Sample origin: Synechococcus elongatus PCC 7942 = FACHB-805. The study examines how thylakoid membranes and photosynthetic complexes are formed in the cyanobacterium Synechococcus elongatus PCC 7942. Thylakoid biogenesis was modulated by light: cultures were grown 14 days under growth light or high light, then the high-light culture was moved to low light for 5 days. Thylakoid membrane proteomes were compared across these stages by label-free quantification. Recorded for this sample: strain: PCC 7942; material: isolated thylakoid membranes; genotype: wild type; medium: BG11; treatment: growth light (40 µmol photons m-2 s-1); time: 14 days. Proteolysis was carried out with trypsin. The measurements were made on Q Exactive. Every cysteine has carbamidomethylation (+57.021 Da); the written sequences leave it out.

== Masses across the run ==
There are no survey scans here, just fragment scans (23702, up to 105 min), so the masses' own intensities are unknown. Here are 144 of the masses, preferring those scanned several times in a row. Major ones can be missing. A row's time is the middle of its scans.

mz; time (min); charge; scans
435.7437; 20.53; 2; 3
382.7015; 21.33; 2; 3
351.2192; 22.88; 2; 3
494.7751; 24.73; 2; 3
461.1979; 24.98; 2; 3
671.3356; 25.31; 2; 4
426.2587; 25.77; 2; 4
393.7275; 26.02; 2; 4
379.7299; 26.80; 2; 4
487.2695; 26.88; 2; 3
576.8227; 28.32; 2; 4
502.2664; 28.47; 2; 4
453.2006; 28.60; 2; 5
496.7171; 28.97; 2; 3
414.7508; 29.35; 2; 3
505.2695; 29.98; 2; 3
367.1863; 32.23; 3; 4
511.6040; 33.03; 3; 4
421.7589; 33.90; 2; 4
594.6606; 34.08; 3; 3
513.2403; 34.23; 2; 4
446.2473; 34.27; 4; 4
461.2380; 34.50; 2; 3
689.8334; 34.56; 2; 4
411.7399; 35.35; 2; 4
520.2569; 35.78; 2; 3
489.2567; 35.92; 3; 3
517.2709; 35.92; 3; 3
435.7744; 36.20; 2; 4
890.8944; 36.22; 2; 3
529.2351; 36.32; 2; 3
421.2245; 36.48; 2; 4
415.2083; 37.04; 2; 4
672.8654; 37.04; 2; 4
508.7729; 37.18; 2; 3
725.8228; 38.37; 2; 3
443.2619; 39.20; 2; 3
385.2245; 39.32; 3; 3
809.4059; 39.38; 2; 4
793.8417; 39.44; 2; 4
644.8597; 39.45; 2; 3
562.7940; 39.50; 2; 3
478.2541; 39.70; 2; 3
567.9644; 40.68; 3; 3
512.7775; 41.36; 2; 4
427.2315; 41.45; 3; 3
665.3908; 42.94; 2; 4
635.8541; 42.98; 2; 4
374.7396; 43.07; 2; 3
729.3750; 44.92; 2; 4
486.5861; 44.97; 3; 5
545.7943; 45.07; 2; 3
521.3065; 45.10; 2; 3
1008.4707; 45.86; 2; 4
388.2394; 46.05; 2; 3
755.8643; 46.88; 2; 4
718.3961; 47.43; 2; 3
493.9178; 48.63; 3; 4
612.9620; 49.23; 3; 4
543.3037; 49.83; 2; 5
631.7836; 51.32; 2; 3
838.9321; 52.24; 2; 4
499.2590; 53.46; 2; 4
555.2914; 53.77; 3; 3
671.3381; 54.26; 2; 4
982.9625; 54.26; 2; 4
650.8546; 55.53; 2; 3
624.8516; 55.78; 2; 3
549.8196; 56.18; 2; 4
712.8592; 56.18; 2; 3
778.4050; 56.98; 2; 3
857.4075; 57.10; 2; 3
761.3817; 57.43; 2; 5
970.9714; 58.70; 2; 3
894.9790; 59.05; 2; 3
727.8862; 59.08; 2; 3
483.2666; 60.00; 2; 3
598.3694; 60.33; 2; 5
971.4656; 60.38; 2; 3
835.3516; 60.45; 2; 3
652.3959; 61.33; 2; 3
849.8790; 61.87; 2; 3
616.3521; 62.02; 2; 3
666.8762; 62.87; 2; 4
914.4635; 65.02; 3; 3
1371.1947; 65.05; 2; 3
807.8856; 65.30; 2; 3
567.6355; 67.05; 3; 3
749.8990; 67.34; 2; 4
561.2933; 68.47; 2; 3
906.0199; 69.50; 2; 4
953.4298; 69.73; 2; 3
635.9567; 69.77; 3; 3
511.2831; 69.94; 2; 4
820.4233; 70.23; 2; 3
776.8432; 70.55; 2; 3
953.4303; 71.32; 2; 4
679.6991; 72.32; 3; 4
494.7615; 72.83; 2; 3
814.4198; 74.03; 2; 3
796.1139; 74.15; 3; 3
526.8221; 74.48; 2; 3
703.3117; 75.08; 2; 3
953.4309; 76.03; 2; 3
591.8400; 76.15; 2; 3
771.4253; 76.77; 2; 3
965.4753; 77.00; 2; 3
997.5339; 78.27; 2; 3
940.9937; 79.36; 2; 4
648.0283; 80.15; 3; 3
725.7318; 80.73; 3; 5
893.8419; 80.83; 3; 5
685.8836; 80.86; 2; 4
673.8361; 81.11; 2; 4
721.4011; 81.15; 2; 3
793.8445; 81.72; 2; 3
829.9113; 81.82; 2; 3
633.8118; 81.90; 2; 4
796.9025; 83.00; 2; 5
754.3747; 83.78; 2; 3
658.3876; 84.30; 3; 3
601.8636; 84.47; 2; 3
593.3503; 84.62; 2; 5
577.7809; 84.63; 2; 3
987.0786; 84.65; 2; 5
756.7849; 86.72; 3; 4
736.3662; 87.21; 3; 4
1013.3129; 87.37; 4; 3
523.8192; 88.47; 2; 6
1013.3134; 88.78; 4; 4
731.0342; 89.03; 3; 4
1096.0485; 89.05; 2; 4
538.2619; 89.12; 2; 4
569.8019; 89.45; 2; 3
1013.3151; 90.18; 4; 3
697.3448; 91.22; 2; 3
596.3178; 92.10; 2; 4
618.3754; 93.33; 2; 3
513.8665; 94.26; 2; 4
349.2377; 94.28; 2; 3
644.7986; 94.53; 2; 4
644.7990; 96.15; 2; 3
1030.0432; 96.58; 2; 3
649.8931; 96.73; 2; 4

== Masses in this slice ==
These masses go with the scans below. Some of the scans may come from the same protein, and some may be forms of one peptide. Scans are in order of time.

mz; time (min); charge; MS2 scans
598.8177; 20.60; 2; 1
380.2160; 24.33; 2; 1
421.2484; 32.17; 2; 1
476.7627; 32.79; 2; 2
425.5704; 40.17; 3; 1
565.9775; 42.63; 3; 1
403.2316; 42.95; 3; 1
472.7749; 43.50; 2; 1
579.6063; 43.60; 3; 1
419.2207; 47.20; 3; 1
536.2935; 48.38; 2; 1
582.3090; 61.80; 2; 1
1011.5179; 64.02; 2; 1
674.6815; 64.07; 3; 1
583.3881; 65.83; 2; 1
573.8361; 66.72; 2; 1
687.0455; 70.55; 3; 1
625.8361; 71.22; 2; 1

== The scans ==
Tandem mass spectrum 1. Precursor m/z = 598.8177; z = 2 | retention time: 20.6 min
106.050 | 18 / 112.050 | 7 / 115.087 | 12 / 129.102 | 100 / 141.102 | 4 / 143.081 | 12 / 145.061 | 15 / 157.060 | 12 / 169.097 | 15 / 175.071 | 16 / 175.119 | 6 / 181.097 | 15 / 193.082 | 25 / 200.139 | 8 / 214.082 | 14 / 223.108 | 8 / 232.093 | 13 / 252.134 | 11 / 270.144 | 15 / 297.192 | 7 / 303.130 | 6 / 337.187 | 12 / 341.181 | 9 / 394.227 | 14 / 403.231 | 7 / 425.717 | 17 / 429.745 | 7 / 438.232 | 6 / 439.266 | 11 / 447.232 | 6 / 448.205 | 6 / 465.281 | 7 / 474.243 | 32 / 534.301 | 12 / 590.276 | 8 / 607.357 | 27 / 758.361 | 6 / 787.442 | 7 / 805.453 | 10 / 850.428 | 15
Proposed peptide: AAKPAPAPTAAGSS, 0.90
Annotation: y1 (106.05); a2 (115.09); b2 (143.08); y2-H2O (175.07); y2 (193.08); y3-H2O (232.09); int(APT-H2O) (252.13); int(APT) (270.14); int(AKP) (297.19); y4-H2O (303.13); int(PAPA) (337.19); int(APTA) (341.18); b9-H2O++ (394.23); b9++ (403.23); b10-H2O++ (429.75); int(PAPTA) (438.23); b5 (439.27); y7 (590.28); b7 (607.36); y9 (758.36); b9-H2O (787.44); b9 (805.45)

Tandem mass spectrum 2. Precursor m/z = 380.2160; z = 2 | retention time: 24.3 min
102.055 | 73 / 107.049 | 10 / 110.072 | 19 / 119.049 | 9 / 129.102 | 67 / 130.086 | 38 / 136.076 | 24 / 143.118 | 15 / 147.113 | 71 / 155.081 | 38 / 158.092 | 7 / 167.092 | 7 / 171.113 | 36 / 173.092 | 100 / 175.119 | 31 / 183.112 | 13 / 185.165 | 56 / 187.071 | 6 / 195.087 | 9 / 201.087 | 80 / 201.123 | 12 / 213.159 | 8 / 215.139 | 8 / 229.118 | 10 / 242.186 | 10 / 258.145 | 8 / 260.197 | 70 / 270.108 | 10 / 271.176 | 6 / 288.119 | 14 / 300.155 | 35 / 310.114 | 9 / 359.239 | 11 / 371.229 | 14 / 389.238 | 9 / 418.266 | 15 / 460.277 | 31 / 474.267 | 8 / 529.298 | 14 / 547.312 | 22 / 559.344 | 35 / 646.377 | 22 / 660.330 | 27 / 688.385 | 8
Proposed peptide: AEVAELK, 0.99
Annotation: imm E (102.06); y1-H2O (129.10); y1-NH3 (130.09); int(VA-CO) (143.12); y1 (147.11); int(VA) (171.11); a2 (173.09); b2 (201.09); int(EV-CO) (201.12); int(EV) (229.12); y2-H2O (242.19); y2 (260.20); b3 (300.16); y3-H2O (371.23); y3 (389.24); y4 (460.28); y5 (559.34); y6 (688.39)

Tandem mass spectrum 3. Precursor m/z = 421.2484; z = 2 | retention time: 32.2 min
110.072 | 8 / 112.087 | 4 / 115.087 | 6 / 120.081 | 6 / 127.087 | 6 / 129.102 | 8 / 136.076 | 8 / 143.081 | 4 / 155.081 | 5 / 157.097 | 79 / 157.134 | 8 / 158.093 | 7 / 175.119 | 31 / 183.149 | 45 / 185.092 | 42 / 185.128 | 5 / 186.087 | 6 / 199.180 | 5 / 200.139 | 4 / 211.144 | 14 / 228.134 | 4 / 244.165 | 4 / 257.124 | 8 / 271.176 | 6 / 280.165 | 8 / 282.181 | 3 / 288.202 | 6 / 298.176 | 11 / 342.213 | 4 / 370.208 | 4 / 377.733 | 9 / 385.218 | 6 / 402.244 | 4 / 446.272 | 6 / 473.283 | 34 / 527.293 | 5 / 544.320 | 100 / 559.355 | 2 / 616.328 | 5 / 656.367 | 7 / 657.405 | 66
Proposed peptide: SPLAANLR, 0.99
Annotation: imm R-NH3 (112.09); int(AA-CO) (115.09); int(AA) (143.08); a2 (157.10); int(LA-CO) (157.13); y1-NH3 (158.09); y1 (175.12); int(PL-CO) (183.15); b2 (185.09); int(LA) (185.13); int(AN) (186.09); int(NL-CO) (200.14); int(PL) (211.14); int(NL) (228.13); int(AAN) (257.12); y2-NH3 (271.18); b3-H2O (280.17); int(PLA) (282.18); y2 (288.20); b3 (298.18); int(LAAN) (370.21); y7++ (377.73); y3-NH3 (385.22); y3 (402.24); y4 (473.28); y5-NH3 (527.29); y5 (544.32); y6 (657.41)

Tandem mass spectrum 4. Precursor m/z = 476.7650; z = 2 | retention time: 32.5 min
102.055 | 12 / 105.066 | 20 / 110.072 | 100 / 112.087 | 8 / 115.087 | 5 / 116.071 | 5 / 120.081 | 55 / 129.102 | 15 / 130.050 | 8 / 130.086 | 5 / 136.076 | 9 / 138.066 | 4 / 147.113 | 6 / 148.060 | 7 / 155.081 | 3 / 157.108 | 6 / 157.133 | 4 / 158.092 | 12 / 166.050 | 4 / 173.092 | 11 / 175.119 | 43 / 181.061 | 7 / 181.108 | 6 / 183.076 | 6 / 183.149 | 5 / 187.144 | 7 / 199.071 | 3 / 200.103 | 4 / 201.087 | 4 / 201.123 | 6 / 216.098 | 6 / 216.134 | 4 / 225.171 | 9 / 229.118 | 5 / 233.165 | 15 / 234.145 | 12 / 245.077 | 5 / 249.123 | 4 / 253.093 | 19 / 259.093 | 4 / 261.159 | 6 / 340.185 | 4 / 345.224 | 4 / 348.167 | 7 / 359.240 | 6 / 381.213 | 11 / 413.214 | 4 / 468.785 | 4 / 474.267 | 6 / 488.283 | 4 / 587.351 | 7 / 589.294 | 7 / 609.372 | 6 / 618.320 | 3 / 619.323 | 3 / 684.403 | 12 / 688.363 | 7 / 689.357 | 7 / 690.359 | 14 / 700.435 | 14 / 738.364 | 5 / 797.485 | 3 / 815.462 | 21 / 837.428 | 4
Proposed peptide: HDLVEAIR, 0.99
Annotation: imm E (102.06); imm H (110.07); imm R-NH3 (112.09); y1-H2O (157.11); y1-NH3 (158.09); y1 (175.12); b2 (253.09); b3-H2O (348.17); y3 (359.24); y4 (488.28); y5 (587.35); y6 (700.44); y7 (815.46)

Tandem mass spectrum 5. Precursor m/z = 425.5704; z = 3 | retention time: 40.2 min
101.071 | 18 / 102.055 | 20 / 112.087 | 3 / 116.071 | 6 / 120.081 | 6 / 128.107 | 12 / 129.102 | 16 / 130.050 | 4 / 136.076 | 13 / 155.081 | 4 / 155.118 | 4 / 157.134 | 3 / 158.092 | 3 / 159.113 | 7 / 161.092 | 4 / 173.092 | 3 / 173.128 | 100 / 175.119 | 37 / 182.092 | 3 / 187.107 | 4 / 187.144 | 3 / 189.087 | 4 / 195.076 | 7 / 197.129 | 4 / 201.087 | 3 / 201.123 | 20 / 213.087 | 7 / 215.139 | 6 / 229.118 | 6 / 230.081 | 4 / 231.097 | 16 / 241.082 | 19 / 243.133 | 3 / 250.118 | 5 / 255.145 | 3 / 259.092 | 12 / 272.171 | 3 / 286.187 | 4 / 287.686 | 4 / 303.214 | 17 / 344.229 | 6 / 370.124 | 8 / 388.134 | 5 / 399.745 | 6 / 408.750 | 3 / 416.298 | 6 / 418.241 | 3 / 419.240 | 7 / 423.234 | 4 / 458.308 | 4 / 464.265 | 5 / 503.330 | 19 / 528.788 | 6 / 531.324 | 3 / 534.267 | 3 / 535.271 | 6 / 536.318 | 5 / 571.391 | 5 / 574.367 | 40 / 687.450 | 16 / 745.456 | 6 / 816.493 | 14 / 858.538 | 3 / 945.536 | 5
Proposed peptide: TVEEELASLKR, 0.99
Annotation: imm E (102.06); imm R-NH3 (112.09); y1-NH3 (158.09); a2 (173.13); y1 (175.12); b2 (201.12); int(EL-CO) (215.14); int(VE) (229.12); int(EE-CO) (231.10); int(EE-H2O) (241.08); int(EL) (243.13); int(EE) (259.09); y2-NH3 (286.19); y5++ (287.69); y2 (303.21); y6++ (344.23); int(EEE-H2O) (370.12); int(EEE) (388.13); y7-H2O++ (399.75); y7++ (408.75); y3 (416.30); y8-H2O++ (464.27); y4 (503.33); y9-H2O++ (528.79); y5 (574.37); y6 (687.45); y7 (816.49); y8 (945.54)

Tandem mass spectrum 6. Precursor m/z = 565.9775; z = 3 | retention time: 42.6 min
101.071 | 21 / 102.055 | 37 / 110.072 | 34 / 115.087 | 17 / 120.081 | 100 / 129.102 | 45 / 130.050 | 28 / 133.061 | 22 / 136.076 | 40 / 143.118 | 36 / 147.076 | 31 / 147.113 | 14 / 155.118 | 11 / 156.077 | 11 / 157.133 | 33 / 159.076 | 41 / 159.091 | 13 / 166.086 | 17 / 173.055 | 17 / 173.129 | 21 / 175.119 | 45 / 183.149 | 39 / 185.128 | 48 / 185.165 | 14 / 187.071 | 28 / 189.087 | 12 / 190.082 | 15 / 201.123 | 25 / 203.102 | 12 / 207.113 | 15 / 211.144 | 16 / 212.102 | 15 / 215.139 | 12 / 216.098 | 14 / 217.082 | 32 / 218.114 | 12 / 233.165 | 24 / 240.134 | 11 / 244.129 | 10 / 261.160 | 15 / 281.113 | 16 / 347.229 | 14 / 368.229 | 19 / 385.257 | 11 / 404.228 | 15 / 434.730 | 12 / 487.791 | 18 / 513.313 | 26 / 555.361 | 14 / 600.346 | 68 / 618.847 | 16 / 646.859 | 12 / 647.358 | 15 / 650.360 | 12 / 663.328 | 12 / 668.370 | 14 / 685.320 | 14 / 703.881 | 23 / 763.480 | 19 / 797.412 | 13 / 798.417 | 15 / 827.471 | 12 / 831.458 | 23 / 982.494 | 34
Proposed peptide: REPLATEAGGISGAPLR with an M+1 precursor, 0.99
Annotation: imm E (102.06); y1 (175.12); b4-NH3++ (240.13); y3-NH3 (368.23); y3 (385.26); b8++ (434.73); y5 (513.31); y6 (600.35); b6-H2O (650.36); b6 (668.37); b7 (797.41); b7 isotope (798.42); y9 (827.47); b10 (982.49)

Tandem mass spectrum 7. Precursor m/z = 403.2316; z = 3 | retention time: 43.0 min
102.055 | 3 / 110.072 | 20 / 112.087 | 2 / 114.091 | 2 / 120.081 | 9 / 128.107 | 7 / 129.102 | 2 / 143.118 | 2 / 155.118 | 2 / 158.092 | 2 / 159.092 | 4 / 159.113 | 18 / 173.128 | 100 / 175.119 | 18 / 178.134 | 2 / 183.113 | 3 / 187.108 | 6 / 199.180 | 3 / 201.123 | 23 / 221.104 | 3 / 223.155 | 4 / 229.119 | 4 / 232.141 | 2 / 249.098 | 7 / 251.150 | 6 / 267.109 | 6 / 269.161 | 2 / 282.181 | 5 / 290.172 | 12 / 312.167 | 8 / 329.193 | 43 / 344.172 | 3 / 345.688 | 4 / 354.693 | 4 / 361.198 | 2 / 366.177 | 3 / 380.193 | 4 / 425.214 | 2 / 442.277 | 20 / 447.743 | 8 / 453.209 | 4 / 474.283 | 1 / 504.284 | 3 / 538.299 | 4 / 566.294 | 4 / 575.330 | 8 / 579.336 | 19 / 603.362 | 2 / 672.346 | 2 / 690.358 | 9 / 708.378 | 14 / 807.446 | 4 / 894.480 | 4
Proposed peptide: SLLSVEHLPGR, 0.99
Annotation: imm E (102.06); imm H (110.07); imm R-NH3 (112.09); y1-NH3 (158.09); int(SV-CO) (159.11); a2 (173.13); y1 (175.12); b2-H2O (183.11); int(SV) (187.11); b2 (201.12); int(HL-CO) (223.16); int(VE) (229.12); y2 (232.14); int(EH-H2O) (249.10); int(HL) (251.15); int(EH) (267.11); y5++ (290.17); y3-NH3 (312.17); y3 (329.19); y6-H2O++ (345.69); y6++ (354.69); int(VEH) (366.18); int(EHL) (380.19); y4 (442.28); y8++ (447.74); int(SVEH) (453.21); y9++ (504.28); y5 (579.34); y6 (708.38); y7 (807.45); y8 (894.48)

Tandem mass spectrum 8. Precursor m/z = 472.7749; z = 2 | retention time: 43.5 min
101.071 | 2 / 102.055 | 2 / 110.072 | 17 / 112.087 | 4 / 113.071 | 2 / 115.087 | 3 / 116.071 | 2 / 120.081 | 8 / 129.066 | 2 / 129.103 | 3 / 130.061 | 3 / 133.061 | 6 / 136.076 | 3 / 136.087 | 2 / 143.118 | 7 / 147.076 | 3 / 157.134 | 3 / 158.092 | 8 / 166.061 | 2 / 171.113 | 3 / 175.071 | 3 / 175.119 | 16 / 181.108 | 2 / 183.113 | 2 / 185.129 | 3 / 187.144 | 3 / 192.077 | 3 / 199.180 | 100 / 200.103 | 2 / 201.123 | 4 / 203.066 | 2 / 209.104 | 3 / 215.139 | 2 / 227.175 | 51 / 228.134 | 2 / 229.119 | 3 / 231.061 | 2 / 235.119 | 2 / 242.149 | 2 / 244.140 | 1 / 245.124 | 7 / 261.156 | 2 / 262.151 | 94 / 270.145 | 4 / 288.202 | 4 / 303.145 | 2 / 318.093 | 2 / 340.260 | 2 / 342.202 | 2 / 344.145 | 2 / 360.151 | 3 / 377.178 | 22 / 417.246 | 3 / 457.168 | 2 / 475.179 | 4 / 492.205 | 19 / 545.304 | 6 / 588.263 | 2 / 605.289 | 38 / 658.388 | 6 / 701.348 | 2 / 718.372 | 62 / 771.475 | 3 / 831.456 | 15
Proposed peptide: ILIIDDSR, 0.99
Annotation: imm R-NH3 (112.09); y1-NH3 (158.09); int(DS-CO) (175.07); y1 (175.12); a2 (199.18); int(ID-CO) (201.12); int(DS) (203.07); b2 (227.18); int(ID) (229.12); int(DD) (231.06); y2-H2O (244.14); y2-NH3 (245.12); y2 (262.15); y5++ (303.15); int(DDS) (318.09); b3 (340.26); int(IID) (342.20); int(IDD) (344.15); y3-NH3 (360.15); y3 (377.18); y4-NH3 (475.18); y4 (492.21); y5-NH3 (588.26); y5 (605.29); y6-NH3 (701.35); y6 (718.37); y7 (831.46)

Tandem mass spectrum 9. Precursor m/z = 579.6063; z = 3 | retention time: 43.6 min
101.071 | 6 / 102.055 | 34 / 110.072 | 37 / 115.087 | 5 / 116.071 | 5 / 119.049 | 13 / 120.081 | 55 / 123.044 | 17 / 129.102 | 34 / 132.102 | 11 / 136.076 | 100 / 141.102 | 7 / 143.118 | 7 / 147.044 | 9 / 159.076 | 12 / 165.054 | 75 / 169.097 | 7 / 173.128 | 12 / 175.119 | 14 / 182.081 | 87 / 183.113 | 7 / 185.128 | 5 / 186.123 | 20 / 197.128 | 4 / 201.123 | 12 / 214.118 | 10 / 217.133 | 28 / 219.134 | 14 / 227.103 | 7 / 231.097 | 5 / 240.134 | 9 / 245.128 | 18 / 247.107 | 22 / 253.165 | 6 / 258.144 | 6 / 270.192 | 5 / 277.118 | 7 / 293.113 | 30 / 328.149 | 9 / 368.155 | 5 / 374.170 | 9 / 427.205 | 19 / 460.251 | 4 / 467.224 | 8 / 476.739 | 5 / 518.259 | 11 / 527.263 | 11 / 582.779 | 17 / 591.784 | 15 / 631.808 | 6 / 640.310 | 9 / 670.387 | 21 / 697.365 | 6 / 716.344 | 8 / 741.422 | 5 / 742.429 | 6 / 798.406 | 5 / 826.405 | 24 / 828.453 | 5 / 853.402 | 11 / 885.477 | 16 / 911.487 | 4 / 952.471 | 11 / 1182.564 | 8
Proposed peptide: KEEVTEHVTEPFEY, 0.99
Annotation: imm E (102.06); imm H (110.07); imm F (120.08); imm Y (136.08); int(VT-CO) (173.13); y1 (182.08); int(VT-H2O) (183.11); int(VT) (201.12); int(PF-CO) (217.13); int(EP) (227.10); int(TE) (231.10); b2-H2O (240.13); int(PF) (245.13); b2 (258.14); int(FE) (277.12); y2-H2O (293.11); int(TEP) (328.15); int(TEH) (368.16); int(EPF) (374.17); b7++ (427.21); int(VTEH) (467.22); b8++ (476.74); b9-H2O++ (518.26); b9++ (527.26); b10-H2O++ (582.78); b10++ (591.78); b11++ (640.31); b6 (716.34); b7 (853.40); b8 (952.47); b10 (1182.56)

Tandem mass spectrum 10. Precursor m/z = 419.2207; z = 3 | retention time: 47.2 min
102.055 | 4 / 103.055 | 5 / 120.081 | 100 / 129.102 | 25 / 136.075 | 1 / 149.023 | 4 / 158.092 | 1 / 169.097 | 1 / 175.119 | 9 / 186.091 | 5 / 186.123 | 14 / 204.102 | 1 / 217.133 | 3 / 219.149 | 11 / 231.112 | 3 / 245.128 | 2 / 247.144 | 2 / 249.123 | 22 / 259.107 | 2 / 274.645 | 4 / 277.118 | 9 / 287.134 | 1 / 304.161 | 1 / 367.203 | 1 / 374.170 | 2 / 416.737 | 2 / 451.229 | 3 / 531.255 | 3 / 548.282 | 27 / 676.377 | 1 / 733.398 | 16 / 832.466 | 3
Proposed peptide: FEFVGKPFER, 0.99
Annotation: imm E (102.06); imm F (120.08); y1-NH3 (158.09); y1 (175.12); int(GK) (186.12); int(PF-CO) (217.13); int(FV-CO) (219.15); int(PF) (245.13); int(FV) (247.14); a2 (249.12); b2-H2O (259.11); y4++ (274.65); b2 (277.12); y2-NH3 (287.13); y2 (304.16); y6++ (367.20); int(PFE) (374.17); y7++ (416.74); y3 (451.23); y4-NH3 (531.26); y4 (548.28); y5 (676.38); y6 (733.40); y7 (832.47)

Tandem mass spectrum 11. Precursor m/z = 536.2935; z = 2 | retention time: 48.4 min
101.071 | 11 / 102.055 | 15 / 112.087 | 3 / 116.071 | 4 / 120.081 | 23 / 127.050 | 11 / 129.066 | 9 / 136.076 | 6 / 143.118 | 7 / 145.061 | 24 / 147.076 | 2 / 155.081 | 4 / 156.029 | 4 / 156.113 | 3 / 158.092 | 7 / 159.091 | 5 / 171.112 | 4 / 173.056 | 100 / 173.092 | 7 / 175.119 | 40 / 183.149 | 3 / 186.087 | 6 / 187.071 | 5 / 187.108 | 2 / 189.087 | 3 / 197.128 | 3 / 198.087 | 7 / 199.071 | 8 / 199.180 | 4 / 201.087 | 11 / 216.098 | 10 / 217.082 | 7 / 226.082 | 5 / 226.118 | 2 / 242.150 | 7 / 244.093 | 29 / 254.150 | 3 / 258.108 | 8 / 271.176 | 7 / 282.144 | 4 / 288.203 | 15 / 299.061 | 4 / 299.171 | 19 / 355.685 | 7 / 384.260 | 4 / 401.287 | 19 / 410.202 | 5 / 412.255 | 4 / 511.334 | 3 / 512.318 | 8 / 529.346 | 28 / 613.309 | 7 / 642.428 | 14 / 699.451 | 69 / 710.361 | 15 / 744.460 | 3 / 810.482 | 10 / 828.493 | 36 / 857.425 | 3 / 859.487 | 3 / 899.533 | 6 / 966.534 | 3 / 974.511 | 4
Proposed peptide: DGAEGLQLIR, 0.99
Annotation: imm Q (101.07); imm E (102.06); imm R-NH3 (112.09); int(GA) (129.07); int(GL-CO) (143.12); a2 (145.06); y1-NH3 (158.09); int(GL) (171.11); b2 (173.06); int(AE-CO) (173.09); y1 (175.12); int(EG) (187.07); int(AE) (201.09); a3 (216.10); b3-H2O (226.08); int(LQ) (242.15); b3 (244.09); int(GAE) (258.11); y2-NH3 (271.18); y2 (288.20); int(GLQ) (299.17); y3-NH3 (384.26); y3 (401.29); int(GLQL) (412.26); y4-H2O (511.33); y4-NH3 (512.32); y4 (529.35); y5 (642.43); y6 (699.45); y7-H2O (810.48); y7 (828.49); y8 (899.53)

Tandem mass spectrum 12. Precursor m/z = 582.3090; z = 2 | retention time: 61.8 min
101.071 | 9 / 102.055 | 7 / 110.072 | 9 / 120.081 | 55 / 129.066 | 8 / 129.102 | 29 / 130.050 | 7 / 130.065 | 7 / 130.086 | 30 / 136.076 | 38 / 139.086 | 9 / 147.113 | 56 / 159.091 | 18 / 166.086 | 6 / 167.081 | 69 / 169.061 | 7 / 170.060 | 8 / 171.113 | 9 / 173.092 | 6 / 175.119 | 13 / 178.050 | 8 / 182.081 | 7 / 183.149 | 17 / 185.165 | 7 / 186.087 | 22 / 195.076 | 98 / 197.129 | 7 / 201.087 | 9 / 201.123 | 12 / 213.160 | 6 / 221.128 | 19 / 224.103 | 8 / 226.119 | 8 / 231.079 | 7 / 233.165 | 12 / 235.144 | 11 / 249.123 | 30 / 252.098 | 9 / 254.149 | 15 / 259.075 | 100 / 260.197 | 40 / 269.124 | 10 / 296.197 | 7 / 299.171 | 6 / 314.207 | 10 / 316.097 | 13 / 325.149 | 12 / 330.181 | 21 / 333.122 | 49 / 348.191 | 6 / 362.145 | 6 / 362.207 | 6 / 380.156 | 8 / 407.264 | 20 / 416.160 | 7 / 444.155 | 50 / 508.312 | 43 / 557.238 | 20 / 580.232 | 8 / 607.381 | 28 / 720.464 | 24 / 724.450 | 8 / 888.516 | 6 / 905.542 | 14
Proposed peptide: (-17.03)-QM(+15.99)GQLVTFIK, 0.99
Annotation: imm Q (101.07); imm F (120.08); y1-H2O (129.10); y1-NH3 (130.09); y1 (147.11); int(LV-CO) (185.17); int(GQ) (186.09); b2-CH4SO (195.08); int(VT) (201.12); int(LV) (213.16); int(TF-CO) (221.13); a2 (231.08); int(TF) (249.12); b3-CH4SO (252.10); b2 (259.08); y2 (260.20); int(LVT-H2O) (296.20); int(GQL) (299.17); int(LVT) (314.21); b3 (316.10); int(VTF-H2O) (330.18); int(M(+15.99)GQ) (333.12); int(VTF) (348.19); int(TFI) (362.21); b4-CH4SO (380.16); y3 (407.26); a4 (416.16); b4 (444.16); y4 (508.31); b5 (557.24); y5 (607.38); y6 (720.46); y8-NH3 (888.52); y8 (905.54)

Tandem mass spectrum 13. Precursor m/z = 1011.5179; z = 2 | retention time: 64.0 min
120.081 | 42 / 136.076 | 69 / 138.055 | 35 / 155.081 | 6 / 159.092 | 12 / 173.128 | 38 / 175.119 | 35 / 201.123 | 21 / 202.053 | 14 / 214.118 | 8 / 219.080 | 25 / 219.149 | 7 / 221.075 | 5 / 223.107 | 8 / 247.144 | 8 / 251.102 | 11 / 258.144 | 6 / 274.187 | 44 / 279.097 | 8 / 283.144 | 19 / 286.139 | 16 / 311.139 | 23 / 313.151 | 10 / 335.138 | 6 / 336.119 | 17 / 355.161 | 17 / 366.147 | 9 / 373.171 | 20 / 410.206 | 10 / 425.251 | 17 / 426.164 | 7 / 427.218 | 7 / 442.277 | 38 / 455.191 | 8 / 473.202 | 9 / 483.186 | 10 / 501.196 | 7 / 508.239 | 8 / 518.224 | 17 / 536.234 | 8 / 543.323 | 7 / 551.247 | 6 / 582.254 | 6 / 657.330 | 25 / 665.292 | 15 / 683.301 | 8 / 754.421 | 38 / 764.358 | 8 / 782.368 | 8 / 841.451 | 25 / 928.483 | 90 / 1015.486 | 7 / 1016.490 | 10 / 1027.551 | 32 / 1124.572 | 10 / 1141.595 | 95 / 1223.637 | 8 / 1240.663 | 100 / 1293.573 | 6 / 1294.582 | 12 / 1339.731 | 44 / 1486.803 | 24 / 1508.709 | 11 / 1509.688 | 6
Proposed peptide: SLGDYFVVNVSSPNTPGLR, 0.99
Annotation: imm F (120.08); imm Y (136.08); int(PG) (155.08); a2 (173.13); y1 (175.12); b2 (201.12); int(VN) (214.12); int(FV-CO) (219.15); int(FV) (247.14); int(DY-CO) (251.10); b3 (258.14); int(DY) (279.10); int(YF-CO) (283.14); int(LGD) (286.14); int(YF) (311.14); int(PNT) (313.15); int(GDY) (336.12); b4-H2O (355.16); b4 (373.17); int(YFV) (410.21); y4-NH3 (425.25); int(DYF) (426.16); y4 (442.28); int(GDYF) (483.19); a5 (508.24); b5-H2O (518.22); b5 (536.23); y5 (543.32); b6-H2O (665.29); b6 (683.30); y7 (754.42); b7-H2O (764.36); b7 (782.37); y8 (841.45); y9 (928.48); y10 (1027.55); y11-NH3 (1124.57); y11 (1141.60); y12-NH3 (1223.64); y12 (1240.66); y13 (1339.73); y14 (1486.80)

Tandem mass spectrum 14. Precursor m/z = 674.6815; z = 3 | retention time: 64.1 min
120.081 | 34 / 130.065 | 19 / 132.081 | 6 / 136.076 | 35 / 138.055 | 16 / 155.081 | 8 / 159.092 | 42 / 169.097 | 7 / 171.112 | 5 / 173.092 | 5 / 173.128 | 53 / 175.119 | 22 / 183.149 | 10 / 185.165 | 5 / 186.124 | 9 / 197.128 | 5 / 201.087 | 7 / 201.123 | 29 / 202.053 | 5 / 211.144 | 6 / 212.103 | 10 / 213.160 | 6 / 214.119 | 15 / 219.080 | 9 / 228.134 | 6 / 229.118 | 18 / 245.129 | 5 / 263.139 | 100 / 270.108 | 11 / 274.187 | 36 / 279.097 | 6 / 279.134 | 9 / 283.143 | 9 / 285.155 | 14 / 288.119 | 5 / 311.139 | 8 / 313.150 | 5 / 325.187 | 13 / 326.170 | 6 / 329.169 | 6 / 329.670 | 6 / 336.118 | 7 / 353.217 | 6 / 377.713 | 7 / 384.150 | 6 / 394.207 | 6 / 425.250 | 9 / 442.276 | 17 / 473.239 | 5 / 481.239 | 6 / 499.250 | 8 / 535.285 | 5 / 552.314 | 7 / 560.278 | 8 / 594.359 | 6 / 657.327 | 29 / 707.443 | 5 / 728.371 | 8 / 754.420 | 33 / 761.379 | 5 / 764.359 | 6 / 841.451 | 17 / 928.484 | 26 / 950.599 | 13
The same neutral mass as scan 13, at another charge and at about the same time. Shared peaks include that scan's b2, y1, y4, y7, y8 and y9.
Proposed peptide: SLGDYFVVNVSSPNTPGLR, 0.90
Annotation: imm F (120.08); imm Y (136.08); a2 (173.13); y1 (175.12); b2 (201.12); int(PNT) (313.15); int(GDY) (336.12); y7++ (377.71); y4-NH3 (425.25); y4 (442.28); y7 (754.42); b7-H2O (764.36); y8 (841.45); y9 (928.48)

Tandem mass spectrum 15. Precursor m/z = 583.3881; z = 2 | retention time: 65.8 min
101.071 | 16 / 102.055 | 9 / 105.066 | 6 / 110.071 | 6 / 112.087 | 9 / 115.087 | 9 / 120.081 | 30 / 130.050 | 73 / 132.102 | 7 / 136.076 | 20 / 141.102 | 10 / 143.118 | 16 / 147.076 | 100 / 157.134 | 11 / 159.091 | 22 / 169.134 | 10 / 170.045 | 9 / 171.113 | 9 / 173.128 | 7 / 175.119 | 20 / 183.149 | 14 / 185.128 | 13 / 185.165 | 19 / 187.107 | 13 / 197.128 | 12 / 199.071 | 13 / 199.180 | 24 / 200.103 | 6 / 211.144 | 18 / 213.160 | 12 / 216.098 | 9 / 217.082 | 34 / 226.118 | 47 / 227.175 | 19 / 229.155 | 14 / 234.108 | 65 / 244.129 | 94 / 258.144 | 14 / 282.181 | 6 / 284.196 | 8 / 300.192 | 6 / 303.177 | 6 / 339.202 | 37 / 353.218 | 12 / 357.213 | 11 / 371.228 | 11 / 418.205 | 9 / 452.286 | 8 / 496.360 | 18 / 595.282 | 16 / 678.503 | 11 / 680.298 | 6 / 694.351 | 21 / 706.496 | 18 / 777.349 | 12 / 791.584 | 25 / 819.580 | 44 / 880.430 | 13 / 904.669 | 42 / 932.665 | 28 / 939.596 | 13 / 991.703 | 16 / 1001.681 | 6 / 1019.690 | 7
Proposed peptide: LLLRPLLLSQ, 0.99
Annotation: imm Q (101.07); imm R-NH3 (112.09); y1-NH3 (130.05); y1 (147.08); a2 (199.18); y2-H2O (216.10); y2-NH3 (217.08); b2 (227.18); y2 (234.11); b4 (496.36); a6 (678.50); b6 (706.50); a7 (791.58); b7 (819.58); a8 (904.67); b8 (932.67); y8 (939.60); a9 (991.70); b9-H2O (1001.68); b9 (1019.69)

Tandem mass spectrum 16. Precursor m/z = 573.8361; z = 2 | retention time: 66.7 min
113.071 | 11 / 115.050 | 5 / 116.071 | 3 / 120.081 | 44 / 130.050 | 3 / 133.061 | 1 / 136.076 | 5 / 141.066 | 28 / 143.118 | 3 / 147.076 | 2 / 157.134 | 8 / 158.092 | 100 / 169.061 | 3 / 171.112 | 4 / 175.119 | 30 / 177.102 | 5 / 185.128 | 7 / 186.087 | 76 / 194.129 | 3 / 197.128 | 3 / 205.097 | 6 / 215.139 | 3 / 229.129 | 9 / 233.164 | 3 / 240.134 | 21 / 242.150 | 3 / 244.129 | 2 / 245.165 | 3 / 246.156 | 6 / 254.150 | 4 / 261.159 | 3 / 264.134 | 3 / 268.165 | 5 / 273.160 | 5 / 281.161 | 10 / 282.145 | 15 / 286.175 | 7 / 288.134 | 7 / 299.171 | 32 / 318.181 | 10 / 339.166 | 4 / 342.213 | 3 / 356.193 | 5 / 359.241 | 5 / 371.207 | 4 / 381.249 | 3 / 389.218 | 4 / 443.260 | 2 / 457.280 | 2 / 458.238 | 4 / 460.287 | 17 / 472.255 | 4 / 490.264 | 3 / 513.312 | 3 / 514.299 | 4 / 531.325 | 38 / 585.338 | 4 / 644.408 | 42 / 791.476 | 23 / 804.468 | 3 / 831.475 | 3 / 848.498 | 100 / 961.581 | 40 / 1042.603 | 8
Proposed peptide: NALGFLATLAR, 0.99
Annotation: imm F (120.08); int(LG-CO) (143.12); int(AL-CO) (157.13); a2 (158.09); b2-NH3 (169.06); int(LG) (171.11); y1 (175.12); int(GF-CO) (177.10); int(AL) (185.13); b2 (186.09); int(TL-H2O) (197.13); int(GF) (205.10); int(TL) (215.14); y2-NH3 (229.13); int(FL-CO) (233.16); int(ALG) (242.15); y2 (246.16); int(FL) (261.16); int(LAT-H2O) (268.17); b3-H2O (281.16); b3-NH3 (282.15); int(LAT) (286.18); b3 (299.17); int(LGF) (318.18); b4-NH3 (339.17); y3-NH3 (342.21); b4 (356.19); y3 (359.24); int(ALGF) (389.22); y4-NH3 (443.26); y4 (460.29); y5-H2O (513.31); y5-NH3 (514.30); y5 (531.33); y6 (644.41); y7 (791.48); y8-NH3 (831.48); y8 (848.50); y9 (961.58)

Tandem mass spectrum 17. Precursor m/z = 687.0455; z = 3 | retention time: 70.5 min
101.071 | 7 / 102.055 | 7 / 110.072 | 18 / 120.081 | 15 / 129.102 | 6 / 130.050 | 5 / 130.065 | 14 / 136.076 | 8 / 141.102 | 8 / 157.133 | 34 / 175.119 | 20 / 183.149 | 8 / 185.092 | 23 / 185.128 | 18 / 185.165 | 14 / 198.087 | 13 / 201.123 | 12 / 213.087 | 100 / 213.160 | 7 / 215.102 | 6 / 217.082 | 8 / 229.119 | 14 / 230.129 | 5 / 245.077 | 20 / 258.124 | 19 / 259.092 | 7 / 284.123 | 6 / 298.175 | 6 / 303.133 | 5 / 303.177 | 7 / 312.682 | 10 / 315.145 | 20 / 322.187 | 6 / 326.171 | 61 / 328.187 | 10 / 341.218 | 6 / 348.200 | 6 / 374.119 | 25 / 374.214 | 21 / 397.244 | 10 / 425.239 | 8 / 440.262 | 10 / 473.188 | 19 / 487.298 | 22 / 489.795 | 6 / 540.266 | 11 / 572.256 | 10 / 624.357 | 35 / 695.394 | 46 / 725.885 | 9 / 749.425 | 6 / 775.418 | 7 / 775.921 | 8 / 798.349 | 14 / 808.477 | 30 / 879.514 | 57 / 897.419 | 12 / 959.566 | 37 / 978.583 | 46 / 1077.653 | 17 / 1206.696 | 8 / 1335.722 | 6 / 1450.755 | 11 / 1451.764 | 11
Proposed peptide: IAPDLVDEEVVAIAHLAQR, 0.99
Annotation: imm Q (101.07); imm E (102.06); imm H (110.07); a2 (157.13); y1 (175.12); int(PD-CO) (185.09); b2 (185.13); int(LV-CO) (185.17); int(DL-CO) (201.12); int(PD) (213.09); int(LV) (213.16); int(VD) (215.10); int(DE-CO) (217.08); int(DL) (229.12); int(DE) (245.08); int(EE) (259.09); int(APD) (284.12); y2 (303.18); y5++ (312.68); int(IAH) (322.19); int(PDL) (326.17); int(DLV) (328.19); y6++ (348.20); int(DEE) (374.12); y3 (374.21); int(PDLV) (425.24); y8++ (440.26); int(VDEE) (473.19); y4 (487.30); y9++ (489.80); int(PDLVD) (540.27); y5 (624.36); y6 (695.39); y13++ (725.89); y14++ (775.42); y14++ isotope (775.92); y7 (808.48); y8 (879.51); y9 (978.58); y10 (1077.65); y11 (1206.70); y13 (1450.76); y13 isotope (1451.76)

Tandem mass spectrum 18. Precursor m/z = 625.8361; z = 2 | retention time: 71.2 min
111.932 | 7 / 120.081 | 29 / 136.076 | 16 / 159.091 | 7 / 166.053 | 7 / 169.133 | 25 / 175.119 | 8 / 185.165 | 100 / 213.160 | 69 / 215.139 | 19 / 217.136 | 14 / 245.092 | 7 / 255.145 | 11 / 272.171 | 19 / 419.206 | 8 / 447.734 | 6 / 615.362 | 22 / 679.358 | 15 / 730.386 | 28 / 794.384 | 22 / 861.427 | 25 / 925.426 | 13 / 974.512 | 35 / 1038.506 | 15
Proposed peptide: LVLMDFLM(+15.99)PR, 0.99
Annotation: imm F (120.08); y1 (175.12); a2 (185.17); b2 (213.16); y2-NH3 (255.15); y2 (272.17); y3 (419.21); y5-CH4SO (615.36); y5 (679.36); y6-CH4SO (730.39); y6 (794.38); y7-CH4SO (861.43); y7 (925.43); y8-CH4SO (974.51); y8 (1038.51)

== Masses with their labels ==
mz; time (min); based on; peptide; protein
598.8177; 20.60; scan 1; AAKPAPAPTAAGSS; Response regulator receiver domain protein (CheY-like) (Q31P79)
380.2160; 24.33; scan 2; AEVAELK; Response regulator receiver domain protein (CheY-like) (Q31P79)
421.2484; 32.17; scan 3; SPLAANLR; pyrD
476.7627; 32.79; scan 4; HDLVEAIR; Response regulator receiver domain protein (CheY-like) (Q31P79)
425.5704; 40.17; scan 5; TVEEELASLKR; Response regulator receiver domain protein (CheY-like) (Q31P79)
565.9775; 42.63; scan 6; REPLATEAGGISGAPLR with an M+1 precursor; pyrD
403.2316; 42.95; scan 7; SLLSVEHLPGR; pyrD
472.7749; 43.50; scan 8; ILIIDDSR; Response regulator receiver domain protein (CheY-like) (Q31P79)
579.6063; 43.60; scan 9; KEEVTEHVTEPFEY; Response regulator receiver domain protein (CheY-like) (Q31P79)
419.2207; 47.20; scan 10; FEFVGKPFER; Response regulator receiver domain protein (CheY-like) (Q31P79)
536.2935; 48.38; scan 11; DGAEGLQLIR; Response regulator receiver domain protein (CheY-like) (Q31P79)
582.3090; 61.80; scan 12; (-17.03)-QM(+15.99)GQLVTFIK; Response regulator receiver domain protein (CheY-like) (Q31P79)
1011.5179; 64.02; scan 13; SLGDYFVVNVSSPNTPGLR; pyrD
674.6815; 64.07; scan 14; SLGDYFVVNVSSPNTPGLR; pyrD
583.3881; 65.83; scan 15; LLLRPLLLSQ; pyrD
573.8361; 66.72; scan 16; NALGFLATLAR; pyrD
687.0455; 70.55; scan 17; IAPDLVDEEVVAIAHLAQR; pyrD
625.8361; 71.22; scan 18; LVLMDFLM(+15.99)PR; Response regulator receiver domain protein (CheY-like) (Q31P79)

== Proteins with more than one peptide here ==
- Scans 1, 2, 4, 5, 8, 9, 10, 11, 12 and 18: 10 peptides of Response regulator receiver domain protein (CheY-like) (Synpcc7942_1110, Q31P79). These scans cover residues 37-44, 66-75, 81-90, 118-149, 159-179 and 184-204 of its 208 residues.
- Scans 3, 6, 7, 13, 14, 15, 16 and 17: 7 peptides of Dihydroorotate dehydrogenase (quinone) (pyrD, Q31RJ7). These scans cover residues 6-15, 26-36, 39-46, 183-201, 230-248 and 264-291 of its 378 residues.